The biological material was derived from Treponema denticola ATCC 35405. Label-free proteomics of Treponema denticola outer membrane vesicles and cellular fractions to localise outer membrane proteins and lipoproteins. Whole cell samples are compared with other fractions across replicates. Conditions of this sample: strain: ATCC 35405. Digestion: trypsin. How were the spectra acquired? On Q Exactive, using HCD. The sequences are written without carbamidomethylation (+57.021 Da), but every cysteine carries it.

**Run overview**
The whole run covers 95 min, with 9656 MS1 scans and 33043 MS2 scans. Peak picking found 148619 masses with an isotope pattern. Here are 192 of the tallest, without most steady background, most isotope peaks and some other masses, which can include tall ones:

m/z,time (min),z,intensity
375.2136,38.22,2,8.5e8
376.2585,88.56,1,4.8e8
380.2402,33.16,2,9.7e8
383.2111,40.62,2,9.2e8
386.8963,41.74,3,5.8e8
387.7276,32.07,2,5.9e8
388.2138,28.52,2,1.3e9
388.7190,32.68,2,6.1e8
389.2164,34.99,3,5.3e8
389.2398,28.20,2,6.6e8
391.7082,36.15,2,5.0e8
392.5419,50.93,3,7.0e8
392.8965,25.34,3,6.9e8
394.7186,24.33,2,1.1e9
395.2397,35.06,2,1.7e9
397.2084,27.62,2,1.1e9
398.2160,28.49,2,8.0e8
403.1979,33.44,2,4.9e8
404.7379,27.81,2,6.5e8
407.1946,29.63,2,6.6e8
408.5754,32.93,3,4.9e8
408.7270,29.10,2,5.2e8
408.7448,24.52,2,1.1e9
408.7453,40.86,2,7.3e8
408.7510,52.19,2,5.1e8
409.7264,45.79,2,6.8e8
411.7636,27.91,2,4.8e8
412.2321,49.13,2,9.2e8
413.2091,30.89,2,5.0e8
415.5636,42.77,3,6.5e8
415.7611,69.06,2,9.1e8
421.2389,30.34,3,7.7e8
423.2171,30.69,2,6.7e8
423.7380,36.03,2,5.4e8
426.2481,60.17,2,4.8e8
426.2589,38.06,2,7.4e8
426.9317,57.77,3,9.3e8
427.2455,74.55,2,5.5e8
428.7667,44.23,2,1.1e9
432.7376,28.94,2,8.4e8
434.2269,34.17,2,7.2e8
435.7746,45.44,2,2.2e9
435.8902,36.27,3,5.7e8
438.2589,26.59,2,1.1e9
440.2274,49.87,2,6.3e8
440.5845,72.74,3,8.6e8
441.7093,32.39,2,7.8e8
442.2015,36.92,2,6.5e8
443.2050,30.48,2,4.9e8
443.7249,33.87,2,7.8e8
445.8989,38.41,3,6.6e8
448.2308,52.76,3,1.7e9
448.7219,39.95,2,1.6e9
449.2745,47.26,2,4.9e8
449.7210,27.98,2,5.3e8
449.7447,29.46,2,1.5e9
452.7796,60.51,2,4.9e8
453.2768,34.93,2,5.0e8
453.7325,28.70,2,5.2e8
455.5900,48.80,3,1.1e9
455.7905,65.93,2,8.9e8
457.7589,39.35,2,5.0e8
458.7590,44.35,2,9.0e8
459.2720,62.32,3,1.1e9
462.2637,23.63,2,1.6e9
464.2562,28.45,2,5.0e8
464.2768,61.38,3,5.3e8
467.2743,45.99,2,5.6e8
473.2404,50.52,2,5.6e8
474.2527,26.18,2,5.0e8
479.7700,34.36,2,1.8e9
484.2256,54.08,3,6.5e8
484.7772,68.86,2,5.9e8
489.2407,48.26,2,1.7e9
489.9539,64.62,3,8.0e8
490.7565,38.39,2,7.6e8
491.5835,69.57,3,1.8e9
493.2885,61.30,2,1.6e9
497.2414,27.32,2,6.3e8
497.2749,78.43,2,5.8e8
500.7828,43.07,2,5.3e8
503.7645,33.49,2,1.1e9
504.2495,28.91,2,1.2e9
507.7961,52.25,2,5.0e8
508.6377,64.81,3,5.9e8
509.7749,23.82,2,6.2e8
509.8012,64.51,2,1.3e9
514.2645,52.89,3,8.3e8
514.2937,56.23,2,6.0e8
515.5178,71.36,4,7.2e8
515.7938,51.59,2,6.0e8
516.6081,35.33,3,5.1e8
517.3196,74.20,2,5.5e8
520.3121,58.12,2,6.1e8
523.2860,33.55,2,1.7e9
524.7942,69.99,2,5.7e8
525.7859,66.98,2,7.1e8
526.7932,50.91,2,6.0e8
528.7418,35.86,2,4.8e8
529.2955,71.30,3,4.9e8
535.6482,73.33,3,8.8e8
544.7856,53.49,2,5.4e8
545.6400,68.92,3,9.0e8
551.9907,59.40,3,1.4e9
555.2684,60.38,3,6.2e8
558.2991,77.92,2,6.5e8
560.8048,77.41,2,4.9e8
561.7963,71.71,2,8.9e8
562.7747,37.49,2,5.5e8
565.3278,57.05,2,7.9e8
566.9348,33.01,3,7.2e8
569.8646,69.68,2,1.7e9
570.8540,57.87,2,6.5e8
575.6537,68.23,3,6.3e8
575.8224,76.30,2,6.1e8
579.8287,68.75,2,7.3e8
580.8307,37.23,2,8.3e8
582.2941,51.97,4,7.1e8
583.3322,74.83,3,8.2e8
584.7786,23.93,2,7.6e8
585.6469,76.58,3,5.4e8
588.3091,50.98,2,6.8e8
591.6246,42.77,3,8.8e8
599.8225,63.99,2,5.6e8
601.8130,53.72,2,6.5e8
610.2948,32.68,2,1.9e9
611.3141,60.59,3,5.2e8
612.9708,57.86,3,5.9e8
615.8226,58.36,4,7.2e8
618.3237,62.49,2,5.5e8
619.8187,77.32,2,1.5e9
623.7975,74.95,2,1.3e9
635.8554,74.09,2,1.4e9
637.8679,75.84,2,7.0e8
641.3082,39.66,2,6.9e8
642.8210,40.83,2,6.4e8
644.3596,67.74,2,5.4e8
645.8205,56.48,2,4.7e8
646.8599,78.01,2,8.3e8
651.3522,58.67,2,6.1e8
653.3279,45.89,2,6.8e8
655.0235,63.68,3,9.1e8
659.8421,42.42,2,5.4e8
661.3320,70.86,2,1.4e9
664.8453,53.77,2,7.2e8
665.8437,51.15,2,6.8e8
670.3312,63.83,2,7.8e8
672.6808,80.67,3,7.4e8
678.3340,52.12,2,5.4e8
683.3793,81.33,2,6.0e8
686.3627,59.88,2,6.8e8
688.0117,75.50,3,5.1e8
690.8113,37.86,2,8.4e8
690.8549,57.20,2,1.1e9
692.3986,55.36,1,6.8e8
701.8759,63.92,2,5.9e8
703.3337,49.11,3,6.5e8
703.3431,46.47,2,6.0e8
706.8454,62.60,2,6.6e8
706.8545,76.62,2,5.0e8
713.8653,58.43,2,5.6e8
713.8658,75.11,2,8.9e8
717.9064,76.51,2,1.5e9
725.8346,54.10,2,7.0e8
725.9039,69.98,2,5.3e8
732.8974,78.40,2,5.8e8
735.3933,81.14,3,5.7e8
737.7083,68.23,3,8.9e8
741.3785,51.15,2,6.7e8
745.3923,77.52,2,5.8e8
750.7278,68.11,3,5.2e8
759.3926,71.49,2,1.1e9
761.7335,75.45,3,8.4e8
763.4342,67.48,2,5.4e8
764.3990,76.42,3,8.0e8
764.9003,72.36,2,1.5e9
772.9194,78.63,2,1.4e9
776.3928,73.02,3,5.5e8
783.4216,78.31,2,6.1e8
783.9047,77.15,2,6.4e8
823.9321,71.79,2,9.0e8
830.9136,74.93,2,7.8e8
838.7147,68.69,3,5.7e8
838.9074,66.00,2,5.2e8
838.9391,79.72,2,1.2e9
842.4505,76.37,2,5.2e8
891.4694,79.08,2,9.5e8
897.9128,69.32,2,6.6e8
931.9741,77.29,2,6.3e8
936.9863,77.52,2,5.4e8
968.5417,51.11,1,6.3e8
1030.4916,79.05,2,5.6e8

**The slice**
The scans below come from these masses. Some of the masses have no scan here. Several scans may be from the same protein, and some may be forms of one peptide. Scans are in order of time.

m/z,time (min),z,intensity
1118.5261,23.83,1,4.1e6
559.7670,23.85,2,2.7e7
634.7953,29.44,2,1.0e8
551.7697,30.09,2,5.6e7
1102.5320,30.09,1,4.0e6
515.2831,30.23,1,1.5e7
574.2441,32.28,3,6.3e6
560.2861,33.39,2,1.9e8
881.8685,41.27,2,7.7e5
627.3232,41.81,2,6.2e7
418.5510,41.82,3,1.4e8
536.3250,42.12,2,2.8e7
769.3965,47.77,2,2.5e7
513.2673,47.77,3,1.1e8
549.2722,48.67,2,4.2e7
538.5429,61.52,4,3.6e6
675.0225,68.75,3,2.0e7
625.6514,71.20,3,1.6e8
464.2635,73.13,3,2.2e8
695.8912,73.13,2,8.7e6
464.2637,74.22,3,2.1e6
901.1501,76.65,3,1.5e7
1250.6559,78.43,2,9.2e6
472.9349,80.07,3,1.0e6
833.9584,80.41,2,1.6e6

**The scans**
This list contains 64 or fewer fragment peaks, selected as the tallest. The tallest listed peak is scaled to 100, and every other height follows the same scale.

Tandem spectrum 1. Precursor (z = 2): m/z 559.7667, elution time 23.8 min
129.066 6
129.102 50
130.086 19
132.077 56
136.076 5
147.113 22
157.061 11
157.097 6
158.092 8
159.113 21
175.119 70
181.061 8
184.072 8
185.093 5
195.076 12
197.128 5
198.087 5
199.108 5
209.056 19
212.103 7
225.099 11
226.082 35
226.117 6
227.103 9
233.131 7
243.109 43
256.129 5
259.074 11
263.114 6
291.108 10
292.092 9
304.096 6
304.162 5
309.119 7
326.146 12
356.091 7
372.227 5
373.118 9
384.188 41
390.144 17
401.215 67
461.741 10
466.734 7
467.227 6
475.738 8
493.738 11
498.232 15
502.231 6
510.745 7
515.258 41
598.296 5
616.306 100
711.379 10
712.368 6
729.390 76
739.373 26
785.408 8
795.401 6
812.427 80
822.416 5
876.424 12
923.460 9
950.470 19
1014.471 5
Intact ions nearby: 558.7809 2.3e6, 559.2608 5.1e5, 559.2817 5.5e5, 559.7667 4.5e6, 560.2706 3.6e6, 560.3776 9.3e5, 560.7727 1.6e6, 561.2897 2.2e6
Assignments:
175.119: y1 +R
304.162: y2 +E
401.215: y3 +P
515.258: y4 +N
616.306: y5 +T
729.390: y6 +I
876.424: y7 +M[Oxidation]
243.109: b2 +NQ
390.144: b3 +M[Oxidation]
158.092: y1-NH3
384.188: y3-NH3
498.232: y4-NH3
598.296: y5-H2O
711.379: y6-H2O
712.368: y6-NH3
812.427: y7-CH4SO
493.738: y8-H2O++
225.099: b2-H2O
226.082: b2-NH3
326.146: b3-CH4SO
373.118: b3-NH3
199.108: int. PE-CO
212.103: int. NP
227.103: int. PE
Best candidate: NQM[Oxidation]ITNPER (99%)
From: Chaperone protein DnaK (dnaK, Q73Q16)

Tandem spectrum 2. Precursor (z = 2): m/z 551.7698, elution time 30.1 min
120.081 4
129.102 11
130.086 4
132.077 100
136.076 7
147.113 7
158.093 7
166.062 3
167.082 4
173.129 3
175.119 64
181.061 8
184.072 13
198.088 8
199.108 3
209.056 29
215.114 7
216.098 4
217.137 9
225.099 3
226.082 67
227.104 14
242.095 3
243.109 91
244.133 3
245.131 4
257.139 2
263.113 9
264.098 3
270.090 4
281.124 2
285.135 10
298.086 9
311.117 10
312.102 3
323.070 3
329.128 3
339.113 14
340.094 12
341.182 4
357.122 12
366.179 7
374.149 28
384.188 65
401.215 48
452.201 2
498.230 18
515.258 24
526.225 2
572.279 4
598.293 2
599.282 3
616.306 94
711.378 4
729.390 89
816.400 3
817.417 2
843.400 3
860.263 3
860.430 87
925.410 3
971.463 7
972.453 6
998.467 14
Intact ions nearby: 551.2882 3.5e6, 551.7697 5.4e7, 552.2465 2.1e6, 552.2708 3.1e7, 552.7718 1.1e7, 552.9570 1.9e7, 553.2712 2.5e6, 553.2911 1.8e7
Against scan 1, this peptide measures about 15.99 Da lighter. Recurring here: that scan's b2, y1, y3, y4, y5 and y6. Moved by the same mass: scan 1's b3 to 374.149, y7 to 860.430.
Assignments:
175.119: y1 +R
401.215: y3 +PE
515.258: y4 +N
616.306: y5 +T
729.390: y6 +I
860.430: y7 +M
243.109: b2 +NQ
374.149: b3 +M
158.093: y1-NH3
384.188: y3-NH3
498.230: y4-NH3
598.293: y5-H2O
599.282: y5-NH3
711.378: y6-H2O
843.400: y7-NH3
971.463: y8-NH3
225.099: b2-H2O
226.082: b2-NH3
357.122: b3-NH3
215.114: a2
198.088: int. TN-H2O
199.108: int. PE-CO
216.098: int. TN
217.137: int. MI-CO
227.104: int. PE
245.131: int. MI
Best candidate: NQMITNPER (99%)
From: Chaperone protein DnaK (dnaK, Q73Q16)

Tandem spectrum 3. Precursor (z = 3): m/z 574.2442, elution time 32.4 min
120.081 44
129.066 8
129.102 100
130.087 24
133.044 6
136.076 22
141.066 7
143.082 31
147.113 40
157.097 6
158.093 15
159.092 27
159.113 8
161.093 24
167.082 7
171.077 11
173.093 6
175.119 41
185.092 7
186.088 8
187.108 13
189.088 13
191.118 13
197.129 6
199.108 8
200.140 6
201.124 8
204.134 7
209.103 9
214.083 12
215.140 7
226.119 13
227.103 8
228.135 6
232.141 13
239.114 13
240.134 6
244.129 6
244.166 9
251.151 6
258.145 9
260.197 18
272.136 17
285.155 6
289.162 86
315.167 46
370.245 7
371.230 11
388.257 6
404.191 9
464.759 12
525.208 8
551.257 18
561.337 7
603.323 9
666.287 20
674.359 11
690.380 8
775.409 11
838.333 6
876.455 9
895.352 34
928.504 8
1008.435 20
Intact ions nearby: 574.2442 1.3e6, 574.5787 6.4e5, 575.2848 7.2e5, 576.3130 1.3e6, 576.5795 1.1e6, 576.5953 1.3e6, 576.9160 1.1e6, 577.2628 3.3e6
Assignments:
175.119: y1 +R
289.162: y2 +N
404.191: y3 +D
551.257: y4 +F
666.287: y5 +D
838.333: y7 +GD
895.352: y8 +G
1008.435: y9 +L
189.088: b2 +ST
158.093: y1-NH3
272.136: y2-NH3
171.077: b2-H2O
161.093: a2
228.135: int. LGG
120.081: Imm-F
Best candidate: STNGDTHLGGDDFDNR (99%)
From: Chaperone protein DnaK (dnaK, Q73Q16)
Probably co-isolated: GTITTASINNR [z=2] - y5 603.323, y6 674.359, y7 775.409, y8 876.455

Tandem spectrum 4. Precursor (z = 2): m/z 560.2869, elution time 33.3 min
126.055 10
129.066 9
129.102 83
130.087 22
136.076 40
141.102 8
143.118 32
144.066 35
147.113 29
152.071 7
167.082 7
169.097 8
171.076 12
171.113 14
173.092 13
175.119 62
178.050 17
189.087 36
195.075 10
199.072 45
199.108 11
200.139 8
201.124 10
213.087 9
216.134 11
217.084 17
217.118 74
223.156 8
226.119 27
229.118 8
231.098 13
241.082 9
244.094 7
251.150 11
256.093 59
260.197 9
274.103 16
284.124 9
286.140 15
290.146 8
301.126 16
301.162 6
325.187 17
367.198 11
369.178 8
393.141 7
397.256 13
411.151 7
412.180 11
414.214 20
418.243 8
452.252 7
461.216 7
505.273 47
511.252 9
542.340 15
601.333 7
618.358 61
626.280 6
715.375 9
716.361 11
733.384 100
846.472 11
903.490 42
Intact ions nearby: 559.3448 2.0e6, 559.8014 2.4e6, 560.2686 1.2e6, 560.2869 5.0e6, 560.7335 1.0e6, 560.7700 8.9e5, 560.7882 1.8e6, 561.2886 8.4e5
Assignments:
175.119: y1 +R
290.146: y2 +D
418.243: y3 +K
505.273: y4 +S
618.358: y5 +L
733.384: y6 +D
367.198: y6++
846.472: y7 +I
903.490: y8 +G
452.252: y8++
217.084: b2 +DT
274.103: b3 +G
601.333: y5-NH3
715.375: y6-H2O
716.361: y6-NH3
199.072: b2-H2O
256.093: b3-H2O
369.178: b4-H2O
189.087: a2
143.118: int. GI-CO
171.113: int. GI
201.124: int. LS
216.134: int. SK
229.118: int. ID
286.140: int. GID
Best candidate: DTGIDLSKDR (99%)
From: Chaperone protein DnaK (dnaK, Q73Q16)

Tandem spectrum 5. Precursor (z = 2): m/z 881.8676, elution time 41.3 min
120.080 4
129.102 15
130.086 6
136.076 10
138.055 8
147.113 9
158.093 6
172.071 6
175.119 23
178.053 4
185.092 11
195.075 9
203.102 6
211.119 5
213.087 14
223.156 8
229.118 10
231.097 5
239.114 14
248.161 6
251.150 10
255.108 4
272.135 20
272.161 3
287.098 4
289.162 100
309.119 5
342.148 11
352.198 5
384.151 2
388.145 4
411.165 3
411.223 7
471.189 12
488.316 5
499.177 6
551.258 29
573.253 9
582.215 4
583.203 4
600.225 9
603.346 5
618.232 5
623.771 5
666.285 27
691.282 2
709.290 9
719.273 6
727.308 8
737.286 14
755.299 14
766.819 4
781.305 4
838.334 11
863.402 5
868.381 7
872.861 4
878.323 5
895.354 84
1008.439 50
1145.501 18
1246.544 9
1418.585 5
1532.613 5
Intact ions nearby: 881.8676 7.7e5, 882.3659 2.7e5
Compared with scan 3, this peptide measures about 42.01 Da heavier. Shared peaks include scan 3's y1, y2, y4, y5, y7, y8 and y9. Moved by the same mass: scan 3's b2 to 231.097.
Assignments:
175.119: y1 +R
289.162: y2 +N
551.258: y4 +FD
666.285: y5 +D
781.305: y6 +D
838.334: y7 +G
895.354: y8 +G
1008.439: y9 +L
1145.501: y10 +H
573.253: y10++
1246.544: y11 +T
623.771: y11++
1418.585: y13 +GD
766.819: y14++ +N
231.097: b2 +[Acetyl]-ST
618.232: b6
755.299: b7 +H
868.381: b8 +L
158.093: y1-NH3
272.135: y2-NH3
878.323: y8-NH3
213.087: b2-H2O
384.151: b4-H2O
499.177: b5-H2O
600.225: b6-H2O
737.286: b7-H2O
203.102: a2
872.861: p-H2O++
172.071: int. NG
211.119: int. TH-CO
223.156: int. HL-CO
239.114: int. TH
251.150: int. HL
287.098: int. NGD
352.198: int. THL
388.145: int. TNGD
411.165: int. GDTH
120.080: Imm-F
Best candidate: [Acetyl]-STNGDTHLGGDDFDNR (85%)
From: Chaperone protein DnaK (dnaK, Q73Q16)

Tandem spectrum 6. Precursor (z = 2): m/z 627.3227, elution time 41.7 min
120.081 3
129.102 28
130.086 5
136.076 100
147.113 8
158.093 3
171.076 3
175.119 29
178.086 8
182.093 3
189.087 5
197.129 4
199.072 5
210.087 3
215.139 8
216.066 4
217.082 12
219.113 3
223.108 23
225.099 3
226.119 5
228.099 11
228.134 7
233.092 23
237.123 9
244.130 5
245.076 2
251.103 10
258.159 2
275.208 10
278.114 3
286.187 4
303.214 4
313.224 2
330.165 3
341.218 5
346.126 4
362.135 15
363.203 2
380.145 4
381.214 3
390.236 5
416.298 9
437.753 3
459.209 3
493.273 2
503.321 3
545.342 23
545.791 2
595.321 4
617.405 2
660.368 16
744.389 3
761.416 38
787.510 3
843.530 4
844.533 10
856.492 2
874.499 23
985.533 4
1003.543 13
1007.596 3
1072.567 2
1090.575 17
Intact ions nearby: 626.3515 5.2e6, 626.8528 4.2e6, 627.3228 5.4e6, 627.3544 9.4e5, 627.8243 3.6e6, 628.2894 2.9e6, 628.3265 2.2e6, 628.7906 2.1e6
Assignments:
175.119: y1 +R
303.214: y2 +K
416.298: y3 +L
545.342: y4 +E
660.368: y5 +D
761.416: y6 +T
381.214: y6++
874.499: y7 +L
437.753: y7++
1003.543: y8 +E
1090.575: y9 +S
545.791: y9++
251.103: b2 +YS
380.145: b3 +E
158.093: y1-NH3
286.187: y2-NH3
744.389: y6-NH3
856.492: y7-H2O
985.533: y8-H2O
493.273: y8-H2O++
1072.567: y9-H2O
233.092: b2-H2O
362.135: b3-H2O
223.108: a2
189.087: int. SE-CO
197.129: int. LT-H2O
199.072: int. SE-H2O
215.139: int. LT
217.082: int. SE
245.076: int. DE
330.165: int. SEL
346.126: int. TDE
459.209: int. ELTD
136.076: Imm-Y
Best candidate: YSELTDELKR (99%)
From: Chaperone protein DnaK (dnaK, Q73Q16)

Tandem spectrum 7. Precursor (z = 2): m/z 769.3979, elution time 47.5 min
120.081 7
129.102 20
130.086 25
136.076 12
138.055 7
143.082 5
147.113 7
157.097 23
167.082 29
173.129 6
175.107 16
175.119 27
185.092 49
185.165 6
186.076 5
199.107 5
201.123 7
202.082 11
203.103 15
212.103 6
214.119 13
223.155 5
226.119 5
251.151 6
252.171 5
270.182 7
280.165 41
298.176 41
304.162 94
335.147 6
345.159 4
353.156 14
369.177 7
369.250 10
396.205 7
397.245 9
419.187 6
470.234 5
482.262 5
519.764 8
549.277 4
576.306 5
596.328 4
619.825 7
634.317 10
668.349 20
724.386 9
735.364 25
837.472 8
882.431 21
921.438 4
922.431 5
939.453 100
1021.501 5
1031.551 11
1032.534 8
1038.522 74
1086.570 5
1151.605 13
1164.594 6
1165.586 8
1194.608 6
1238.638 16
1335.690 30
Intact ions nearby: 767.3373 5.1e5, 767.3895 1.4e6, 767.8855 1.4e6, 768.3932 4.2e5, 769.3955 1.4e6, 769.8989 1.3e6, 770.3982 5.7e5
Assignments:
175.119: y1 +R
304.162: y2 +E
419.187: y3 +D
634.317: y5 +SK
735.364: y6 +T
882.431: y7 +F
939.453: y8 +G
470.234: y8++
1038.522: y9 +V
519.764: y9++
1151.605: y10 +I
576.306: y10++
1238.638: y11 +S
619.825: y11++
1335.690: y12 +P
668.349: y12++
203.103: b2 +TT
921.438: y8-H2O
922.431: y8-NH3
1021.501: y9-NH3
185.092: b2-H2O
369.177: b4-H2O
482.262: b5-H2O
175.107: a2
129.102: int. VG-CO
157.097: int. VG
173.129: int. SI-CO
199.107: int. TP
201.123: int. SI
270.182: int. IVG
280.165: int. PSI-H2O
298.176: int. PSI
397.245: int. PSIV
120.081: Imm-F
Best candidate: TTPSIVGFTSKDER (99%)
From: Chaperone protein DnaK (dnaK, Q73Q16)

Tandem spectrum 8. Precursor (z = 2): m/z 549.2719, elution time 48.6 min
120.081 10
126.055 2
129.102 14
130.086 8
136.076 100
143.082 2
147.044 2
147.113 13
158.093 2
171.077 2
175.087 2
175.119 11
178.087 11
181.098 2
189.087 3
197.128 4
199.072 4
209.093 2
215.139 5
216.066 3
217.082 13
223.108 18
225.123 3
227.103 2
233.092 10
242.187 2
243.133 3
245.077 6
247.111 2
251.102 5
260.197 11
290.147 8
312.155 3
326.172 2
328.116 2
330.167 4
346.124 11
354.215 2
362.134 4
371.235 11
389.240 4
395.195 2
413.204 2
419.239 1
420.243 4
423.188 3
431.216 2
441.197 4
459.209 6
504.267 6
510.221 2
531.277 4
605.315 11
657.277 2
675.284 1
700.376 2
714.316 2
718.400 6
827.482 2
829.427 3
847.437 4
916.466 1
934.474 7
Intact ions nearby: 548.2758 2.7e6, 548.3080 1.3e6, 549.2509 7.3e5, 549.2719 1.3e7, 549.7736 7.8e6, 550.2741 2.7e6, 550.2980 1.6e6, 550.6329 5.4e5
Compared with scan 6, the neutral mass is about 156.10 Da lighter. Shared peaks include that scan's b2. Shifted by that mass: that scan's y2 to 147.113 (y1 here), y3 to 260.197 (y2 here), y4 to 389.240 (y3 here), y5 to 504.267 (y4 here), y6 to 605.315 (y5 here).
Assignments:
147.113: y1 +K
260.197: y2 +L
389.240: y3 +E
504.267: y4 +D
605.315: y5 +T
718.400: y6 +L
847.437: y7 +E
934.474: y8 +S
251.102: b2 +YS
129.102: y1-H2O
130.086: y1-NH3
242.187: y2-H2O
829.427: y7-H2O
916.466: y8-H2O
233.092: b2-H2O
362.134: b3-H2O
223.108: a2
189.087: int. SE-CO
197.128: int. LT-H2O
199.072: int. SE-H2O
215.139: int. LT
217.082: int. SE
225.123: int. EL-H2O
243.133: int. EL
245.077: int. DE
312.155: int. SEL-H2O
328.116: int. TDE-H2O
330.167: int. SEL
346.124: int. TDE
431.216: int. SELT
459.209: int. ELTD
136.076: Imm-Y
Best candidate: YSELTDELK (99%)
From: Chaperone protein DnaK (dnaK, Q73Q16)

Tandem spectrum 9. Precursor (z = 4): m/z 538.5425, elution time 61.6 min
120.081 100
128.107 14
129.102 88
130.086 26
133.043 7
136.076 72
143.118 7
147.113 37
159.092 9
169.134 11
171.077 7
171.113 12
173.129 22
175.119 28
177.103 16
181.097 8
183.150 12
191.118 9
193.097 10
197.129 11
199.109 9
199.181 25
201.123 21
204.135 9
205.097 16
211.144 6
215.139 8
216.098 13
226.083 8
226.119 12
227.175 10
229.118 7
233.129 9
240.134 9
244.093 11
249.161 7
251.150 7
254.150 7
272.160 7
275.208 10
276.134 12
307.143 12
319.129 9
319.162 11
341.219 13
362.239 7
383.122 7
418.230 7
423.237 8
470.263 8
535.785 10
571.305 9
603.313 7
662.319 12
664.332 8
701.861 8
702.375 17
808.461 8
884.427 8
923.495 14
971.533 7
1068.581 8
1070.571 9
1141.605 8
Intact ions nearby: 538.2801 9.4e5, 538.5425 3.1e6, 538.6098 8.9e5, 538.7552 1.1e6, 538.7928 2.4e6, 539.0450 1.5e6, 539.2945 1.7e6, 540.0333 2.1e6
Assignments:
147.113: y1 +K
275.208: y2 +K
362.239: y3 +S
923.495: y8
1070.571: y9 +F
535.785: y9++
1141.605: y10 +A
571.305: y10++
227.175: b2 +II
341.219: b3 +N
470.263: b4 +E
129.102: y1-H2O
130.086: y1-NH3
702.375: y6-NH3
199.181: a2
254.150: int. ASL-H2O
272.160: int. ASL
276.134: int. AFG
120.081: Imm-F
Best candidate: IINEPTAASLAFGFNKDSKK (90%)
From: Chaperone protein DnaK (dnaK, Q73Q16)

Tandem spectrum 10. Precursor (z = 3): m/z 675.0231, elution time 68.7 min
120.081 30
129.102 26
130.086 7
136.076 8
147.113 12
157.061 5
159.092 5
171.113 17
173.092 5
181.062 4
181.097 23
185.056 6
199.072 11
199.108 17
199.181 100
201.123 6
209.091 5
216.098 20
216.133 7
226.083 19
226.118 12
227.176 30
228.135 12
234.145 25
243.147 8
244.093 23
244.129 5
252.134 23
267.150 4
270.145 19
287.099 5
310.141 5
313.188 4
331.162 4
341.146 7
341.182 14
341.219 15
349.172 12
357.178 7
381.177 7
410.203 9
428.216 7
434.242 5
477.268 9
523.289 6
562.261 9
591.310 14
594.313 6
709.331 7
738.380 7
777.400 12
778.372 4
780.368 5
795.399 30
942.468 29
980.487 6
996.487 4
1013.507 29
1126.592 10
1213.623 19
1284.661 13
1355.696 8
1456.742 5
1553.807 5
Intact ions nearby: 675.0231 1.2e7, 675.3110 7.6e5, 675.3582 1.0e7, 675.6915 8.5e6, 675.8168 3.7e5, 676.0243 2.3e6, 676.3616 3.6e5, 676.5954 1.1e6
Compared with scan 9, this peptide measures about 128.09 Da lighter. Recurring here: scan 9's b2, b3 and y1. Moved by the same mass: that scan's y3 to 234.145 (y2 here), y8 to 795.399 (y7 here), y9 to 942.468 (y8 here), y10 to 1013.507 (y9 here).
Assignments:
147.113: y1 +K
234.145: y2 +S
349.172: y3 +D
477.268: y4 +K
591.310: y5 +N
738.380: y6 +F
795.399: y7 +G
942.468: y8 +F
1013.507: y9 +A
1126.592: y10 +L
1213.623: y11 +S
1284.661: y12 +A
1355.696: y13 +A
1456.742: y14 +T
1553.807: y15 +P
777.400: y15++
227.176: b2 +II
341.219: b3 +N
129.102: y1-H2O
130.086: y1-NH3
216.133: y2-H2O
331.162: y3-H2O
778.372: y7-NH3
996.487: y9-NH3
199.181: a2
171.113: int. PT-CO
173.092: int. TA
181.097: int. PT-H2O
199.108: int. PT
201.123: int. SL
216.098: int. NE-CO
226.083: int. NE-H2O
228.135: int. IN
243.147: int. NK
244.093: int. NE
244.129: int. KD
252.134: int. PTA-H2O
270.145: int. PTA
341.146: int. NEP
341.182: int. PTAA
357.178: int. INE
428.216: int. PTAAS
120.081: Imm-F
Best candidate: IINEPTAASLAFGFNKDSK (99%)
From: Chaperone protein DnaK (dnaK, Q73Q16)

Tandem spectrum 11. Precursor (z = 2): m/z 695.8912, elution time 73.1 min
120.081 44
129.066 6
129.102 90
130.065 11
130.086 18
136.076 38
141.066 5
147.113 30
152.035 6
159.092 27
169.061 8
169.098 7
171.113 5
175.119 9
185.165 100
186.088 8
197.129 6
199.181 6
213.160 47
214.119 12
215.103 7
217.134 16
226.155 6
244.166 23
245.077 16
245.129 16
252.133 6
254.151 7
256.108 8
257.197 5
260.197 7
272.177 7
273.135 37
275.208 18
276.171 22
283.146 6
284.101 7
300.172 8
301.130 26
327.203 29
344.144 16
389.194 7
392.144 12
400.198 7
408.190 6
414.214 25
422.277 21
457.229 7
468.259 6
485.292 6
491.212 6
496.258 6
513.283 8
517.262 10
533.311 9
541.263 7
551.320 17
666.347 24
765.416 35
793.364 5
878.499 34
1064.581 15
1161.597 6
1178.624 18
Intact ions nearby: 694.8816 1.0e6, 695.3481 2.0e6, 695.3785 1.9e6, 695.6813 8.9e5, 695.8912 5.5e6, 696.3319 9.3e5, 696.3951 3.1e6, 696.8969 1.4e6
Assignments:
147.113: y1 +K
275.208: y2 +K
422.277: y3 +F
551.320: y4 +E
666.347: y5 +D
765.416: y6 +V
878.499: y7 +L
1064.581: y8 +W
1178.624: y9 +N
213.160: b2 +IV
327.203: b3 +N
513.283: b4 +W
129.102: y1-H2O
130.086: y1-NH3
257.197: y2-H2O
533.311: y4-H2O
1161.597: y9-NH3
496.258: b4-NH3
185.165: a2
214.119: int. VN
215.103: int. VD
245.077: int. DE
272.177: int. WL-CO
273.135: int. NW-CO
276.171: int. FK
300.172: int. WL
301.130: int. NW
344.144: int. VDE
392.144: int. DEF
400.198: int. VNW
414.214: int. NWL
457.229: int. LVDE
491.212: int. VDEF
120.081: Imm-F
159.092: Imm-W
Best candidate: IVNWLVDEFKK (99%)
From: Chaperone protein DnaK (dnaK, Q73Q16)

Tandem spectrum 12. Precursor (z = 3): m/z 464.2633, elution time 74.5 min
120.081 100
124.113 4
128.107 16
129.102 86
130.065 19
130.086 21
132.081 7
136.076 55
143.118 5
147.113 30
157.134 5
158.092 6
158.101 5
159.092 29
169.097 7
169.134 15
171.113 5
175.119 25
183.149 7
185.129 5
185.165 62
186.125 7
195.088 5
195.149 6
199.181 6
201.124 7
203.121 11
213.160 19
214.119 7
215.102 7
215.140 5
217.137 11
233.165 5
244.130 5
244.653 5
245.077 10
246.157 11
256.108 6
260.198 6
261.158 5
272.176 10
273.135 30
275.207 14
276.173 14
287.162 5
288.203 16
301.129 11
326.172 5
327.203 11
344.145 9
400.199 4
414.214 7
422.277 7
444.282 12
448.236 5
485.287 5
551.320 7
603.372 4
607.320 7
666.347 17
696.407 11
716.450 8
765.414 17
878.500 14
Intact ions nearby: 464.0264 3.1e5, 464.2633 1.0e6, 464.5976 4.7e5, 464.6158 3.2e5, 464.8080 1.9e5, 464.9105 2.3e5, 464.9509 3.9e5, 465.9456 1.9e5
The same neutral mass as scan 11, in a different charge state. The peaks in common include that scan's b3, y1, y2, y3, y4, y5, y6 and y7.
Assignments:
147.113: y1 +K
275.207: y2 +K
422.277: y3 +F
551.320: y4 +E
666.347: y5 +D
765.414: y6 +V
878.500: y7 +L
213.160: b2 +IV
327.203: b3 +N
129.102: y1-H2O
130.086: y1-NH3
195.149: b2-H2O
185.165: a2
344.145: int. VDE
400.199: int. VNW
414.214: int. NWL
120.081: Imm-F
159.092: Imm-W
Best candidate: IVNWLVDEFKK (99%)
From: Chaperone protein DnaK (dnaK, Q73Q16)

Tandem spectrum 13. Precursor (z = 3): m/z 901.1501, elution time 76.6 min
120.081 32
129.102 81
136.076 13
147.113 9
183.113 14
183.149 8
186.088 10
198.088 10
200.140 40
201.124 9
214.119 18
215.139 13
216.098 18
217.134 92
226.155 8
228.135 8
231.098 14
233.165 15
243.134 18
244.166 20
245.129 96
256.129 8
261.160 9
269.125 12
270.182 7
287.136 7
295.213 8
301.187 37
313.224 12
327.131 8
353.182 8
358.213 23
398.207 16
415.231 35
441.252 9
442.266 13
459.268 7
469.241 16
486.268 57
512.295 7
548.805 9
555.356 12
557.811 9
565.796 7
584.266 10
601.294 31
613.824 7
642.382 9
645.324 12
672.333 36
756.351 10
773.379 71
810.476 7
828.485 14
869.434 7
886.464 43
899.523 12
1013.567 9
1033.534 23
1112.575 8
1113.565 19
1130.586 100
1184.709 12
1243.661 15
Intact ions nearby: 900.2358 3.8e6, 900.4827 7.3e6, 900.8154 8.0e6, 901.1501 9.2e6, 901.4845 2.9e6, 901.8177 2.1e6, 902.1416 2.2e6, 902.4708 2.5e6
Assignments:
147.113: y1 +K
244.166: y2 +P
301.187: y3 +G
415.231: y4 +N
486.268: y5 +A
601.294: y6 +D
672.333: y7 +A
773.379: y8 +T
886.464: y9 +I
1033.534: y10 +F
1130.586: y11 +P
565.796: y11++
200.140: b2 +AK
313.224: b3 +I
442.266: b4 +E
555.356: b5 +L
642.382: b6 +S
828.485: b8 +SV
899.523: b9 +A
1013.567: b10 +N
557.811: b11++ +T
1243.661: b12 +E
129.102: y1-H2O
226.155: y2-H2O
398.207: y4-NH3
469.241: y5-NH3
584.266: y6-NH3
756.351: y8-NH3
869.434: y9-NH3
1112.575: y11-H2O
1113.565: y11-NH3
183.113: b2-NH3
295.213: b3-H2O
810.476: b8-H2O
548.805: b11-H2O++
613.824: b12-NH3++
186.088: int. AN
198.088: int. NT-H2O
201.124: int. LS
214.119: int. VN
215.139: int. IT
216.098: int. NT
217.134: int. PF-CO
228.135: int. NL
231.098: int. TE
233.165: int. FI-CO
243.134: int. IE
245.129: int. PF
261.160: int. FI
269.125: int. NGP
287.136: int. ANT
358.213: int. LPF
645.324: int. PFITAD
120.081: Imm-F
Best candidate: AKIELSSVANTEVNLPFITADANGPK selected as M+2 (98%)
From: Chaperone protein DnaK (dnaK, Q73Q16)

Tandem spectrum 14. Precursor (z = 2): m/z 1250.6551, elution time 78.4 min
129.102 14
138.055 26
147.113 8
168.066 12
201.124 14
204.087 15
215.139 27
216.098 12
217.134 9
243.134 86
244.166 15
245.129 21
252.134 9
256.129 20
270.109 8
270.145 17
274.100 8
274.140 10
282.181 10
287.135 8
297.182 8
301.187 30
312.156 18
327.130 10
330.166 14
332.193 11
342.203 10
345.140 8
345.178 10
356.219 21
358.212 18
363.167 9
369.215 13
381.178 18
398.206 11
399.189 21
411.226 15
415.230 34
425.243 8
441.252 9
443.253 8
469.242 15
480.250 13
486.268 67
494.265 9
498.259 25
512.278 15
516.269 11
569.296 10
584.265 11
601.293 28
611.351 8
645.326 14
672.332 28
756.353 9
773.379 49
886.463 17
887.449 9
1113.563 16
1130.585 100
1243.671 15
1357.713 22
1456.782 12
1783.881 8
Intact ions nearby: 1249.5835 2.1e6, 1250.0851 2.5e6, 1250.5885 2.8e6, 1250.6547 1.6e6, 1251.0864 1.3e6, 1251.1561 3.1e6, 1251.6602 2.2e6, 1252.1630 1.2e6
Assignments:
147.113: y1 +K
244.166: y2 +P
301.187: y3 +G
415.230: y4 +N
486.268: y5 +A
601.293: y6 +D
672.332: y7 +A
773.379: y8 +T
886.463: y9 +I
1130.585: y11 +PF
1243.671: y12 +L
1357.713: y13 +N
1456.782: y14 +V
243.134: b2 +IE
356.219: b3 +L
443.253: b4 +S
129.102: y1-H2O
398.206: y4-NH3
469.242: y5-NH3
584.265: y6-NH3
756.353: y8-NH3
1113.563: y11-NH3
1783.881: y17-NH3
425.243: b4-H2O
512.278: b5-H2O
215.139: a2
201.124: int. LS
216.098: int. NT
217.134: int. PF-CO
245.129: int. PF
256.129: int. SSV-H2O
274.140: int. SSV
287.135: int. ANT
312.156: int. ELS-H2O
327.130: int. NTE-H2O
330.166: int. ELS
345.140: int. NTE
345.178: int. SSVA
358.212: int. LPF
645.326: int. PFITAD
Best candidate: IELSSVANTEVNLPFITADANGPK (99%)
From: Chaperone protein DnaK (dnaK, Q73Q16)

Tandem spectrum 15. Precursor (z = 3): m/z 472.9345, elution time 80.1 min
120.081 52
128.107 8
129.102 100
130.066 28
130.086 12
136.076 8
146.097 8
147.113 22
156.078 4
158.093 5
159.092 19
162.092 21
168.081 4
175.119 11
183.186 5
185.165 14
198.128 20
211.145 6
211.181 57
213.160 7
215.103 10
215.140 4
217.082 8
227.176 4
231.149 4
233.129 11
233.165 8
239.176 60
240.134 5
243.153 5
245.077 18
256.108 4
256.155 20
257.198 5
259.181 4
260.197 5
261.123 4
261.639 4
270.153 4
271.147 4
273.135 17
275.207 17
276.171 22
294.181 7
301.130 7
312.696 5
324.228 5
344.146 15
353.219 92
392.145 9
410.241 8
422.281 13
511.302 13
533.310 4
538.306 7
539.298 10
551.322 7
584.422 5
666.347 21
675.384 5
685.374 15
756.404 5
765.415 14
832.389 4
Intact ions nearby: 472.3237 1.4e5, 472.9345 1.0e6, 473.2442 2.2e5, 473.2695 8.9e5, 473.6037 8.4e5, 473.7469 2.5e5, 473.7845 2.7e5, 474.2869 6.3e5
Against scan 12, the neutral mass is about 26.01 Da heavier. Recurring here: that scan's y1, y2, y3, y4, y5 and y6. Moved by the same mass: that scan's b2 to 239.176, b3 to 353.219.
Assignments:
147.113: y1 +K
275.207: y2 +K
422.281: y3 +F
551.322: y4 +E
666.347: y5 +D
765.415: y6 +V
239.176: b2 +[Delta:H(2)C(2)]-IV
353.219: b3 +N
539.298: b4 +W
129.102: y1-H2O
130.086: y1-NH3
257.198: y2-H2O
533.310: y4-H2O
211.181: a2
511.302: a4
185.165: int. LV-CO
213.160: int. LV
215.103: int. VD
217.082: int. DE-CO
245.077: int. DE
273.135: int. NW-CO
276.171: int. FK
301.130: int. NW
344.146: int. VDE
392.145: int. DEF
120.081: Imm-F
159.092: Imm-W
Best candidate: [Delta:H(2)C(2)]-IVNWLVDEFKK (85%)
From: Chaperone protein DnaK (dnaK, Q73Q16)

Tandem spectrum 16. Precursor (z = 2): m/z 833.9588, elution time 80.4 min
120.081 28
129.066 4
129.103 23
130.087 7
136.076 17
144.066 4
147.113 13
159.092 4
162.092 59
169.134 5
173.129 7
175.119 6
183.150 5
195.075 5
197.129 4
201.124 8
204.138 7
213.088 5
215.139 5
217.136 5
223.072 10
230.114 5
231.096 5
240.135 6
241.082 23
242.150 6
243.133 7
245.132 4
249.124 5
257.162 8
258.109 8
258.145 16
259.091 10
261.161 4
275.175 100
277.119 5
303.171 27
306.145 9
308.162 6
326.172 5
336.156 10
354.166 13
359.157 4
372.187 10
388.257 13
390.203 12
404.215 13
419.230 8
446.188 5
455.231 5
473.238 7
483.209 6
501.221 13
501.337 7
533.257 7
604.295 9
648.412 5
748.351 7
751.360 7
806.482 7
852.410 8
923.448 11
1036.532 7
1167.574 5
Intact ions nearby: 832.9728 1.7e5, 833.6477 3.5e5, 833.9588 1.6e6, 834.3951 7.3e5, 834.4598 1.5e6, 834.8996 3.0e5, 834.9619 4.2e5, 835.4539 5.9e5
Assignments:
147.113: y1 +K
275.175: y2 +Q
388.257: y3 +L
501.337: y4 +I
648.412: y5 +F
806.482: y7 +SA
303.171: b2 +[Delta:H(2)C(2)]-LY
390.203: b3 +S
748.351: b6 +TQE
129.103: y1-H2O
130.087: y1-NH3
257.162: y2-H2O
258.145: y2-NH3
372.187: b3-H2O
473.238: b4-H2O
306.145: int. SAF
359.157: int. TQE
419.230: int. ISAF
446.188: int. STQE
120.081: Imm-F
136.076: Imm-Y
Best candidate: [Delta:H(2)C(2)]-LYSTQEISAFILQK (85%)
From: Chaperone protein DnaK (dnaK, Q73Q16)

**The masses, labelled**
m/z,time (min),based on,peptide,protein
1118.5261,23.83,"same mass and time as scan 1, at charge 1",NQM[Oxidation]ITNPER,dnaK
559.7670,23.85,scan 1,NQM[Oxidation]ITNPER,dnaK
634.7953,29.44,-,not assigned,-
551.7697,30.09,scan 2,NQMITNPER,dnaK
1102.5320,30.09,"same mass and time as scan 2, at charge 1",NQMITNPER,dnaK
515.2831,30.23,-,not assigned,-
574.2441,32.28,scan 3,STNGDTHLGGDDFDNR,dnaK
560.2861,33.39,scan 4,DTGIDLSKDR,dnaK
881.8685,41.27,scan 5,[Acetyl]-STNGDTHLGGDDFDNR,dnaK
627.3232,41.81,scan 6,YSELTDELKR,dnaK
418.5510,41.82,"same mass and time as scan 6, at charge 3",YSELTDELKR,dnaK
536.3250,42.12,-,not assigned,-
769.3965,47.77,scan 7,TTPSIVGFTSKDER,dnaK
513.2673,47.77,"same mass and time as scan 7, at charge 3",TTPSIVGFTSKDER,dnaK
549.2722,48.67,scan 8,YSELTDELK,dnaK
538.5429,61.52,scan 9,IINEPTAASLAFGFNKDSKK,dnaK
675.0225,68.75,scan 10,IINEPTAASLAFGFNKDSK,dnaK
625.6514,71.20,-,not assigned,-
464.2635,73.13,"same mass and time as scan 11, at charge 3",IVNWLVDEFKK,dnaK
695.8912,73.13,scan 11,IVNWLVDEFKK,dnaK
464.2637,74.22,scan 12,IVNWLVDEFKK,dnaK
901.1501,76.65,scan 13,AKIELSSVANTEVNLPFITADANGPK selected as M+2,dnaK
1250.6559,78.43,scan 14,IELSSVANTEVNLPFITADANGPK,dnaK
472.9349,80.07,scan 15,[Delta:H(2)C(2)]-IVNWLVDEFKK,dnaK
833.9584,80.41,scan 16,[Delta:H(2)C(2)]-LYSTQEISAFILQK,dnaK

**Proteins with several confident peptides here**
- Scans 1, 2, 3, 4, 5, 6, 7, 8, 9, 10, 11, 12, 13, 14, 15 and 16: 12 peptides of Chaperone protein DnaK (dnaK, Q73Q16). These scans cover residues 35-48, 56-64, 77-86, 106-119, 165-184, 214-250 and 263-288 of its 646 residues.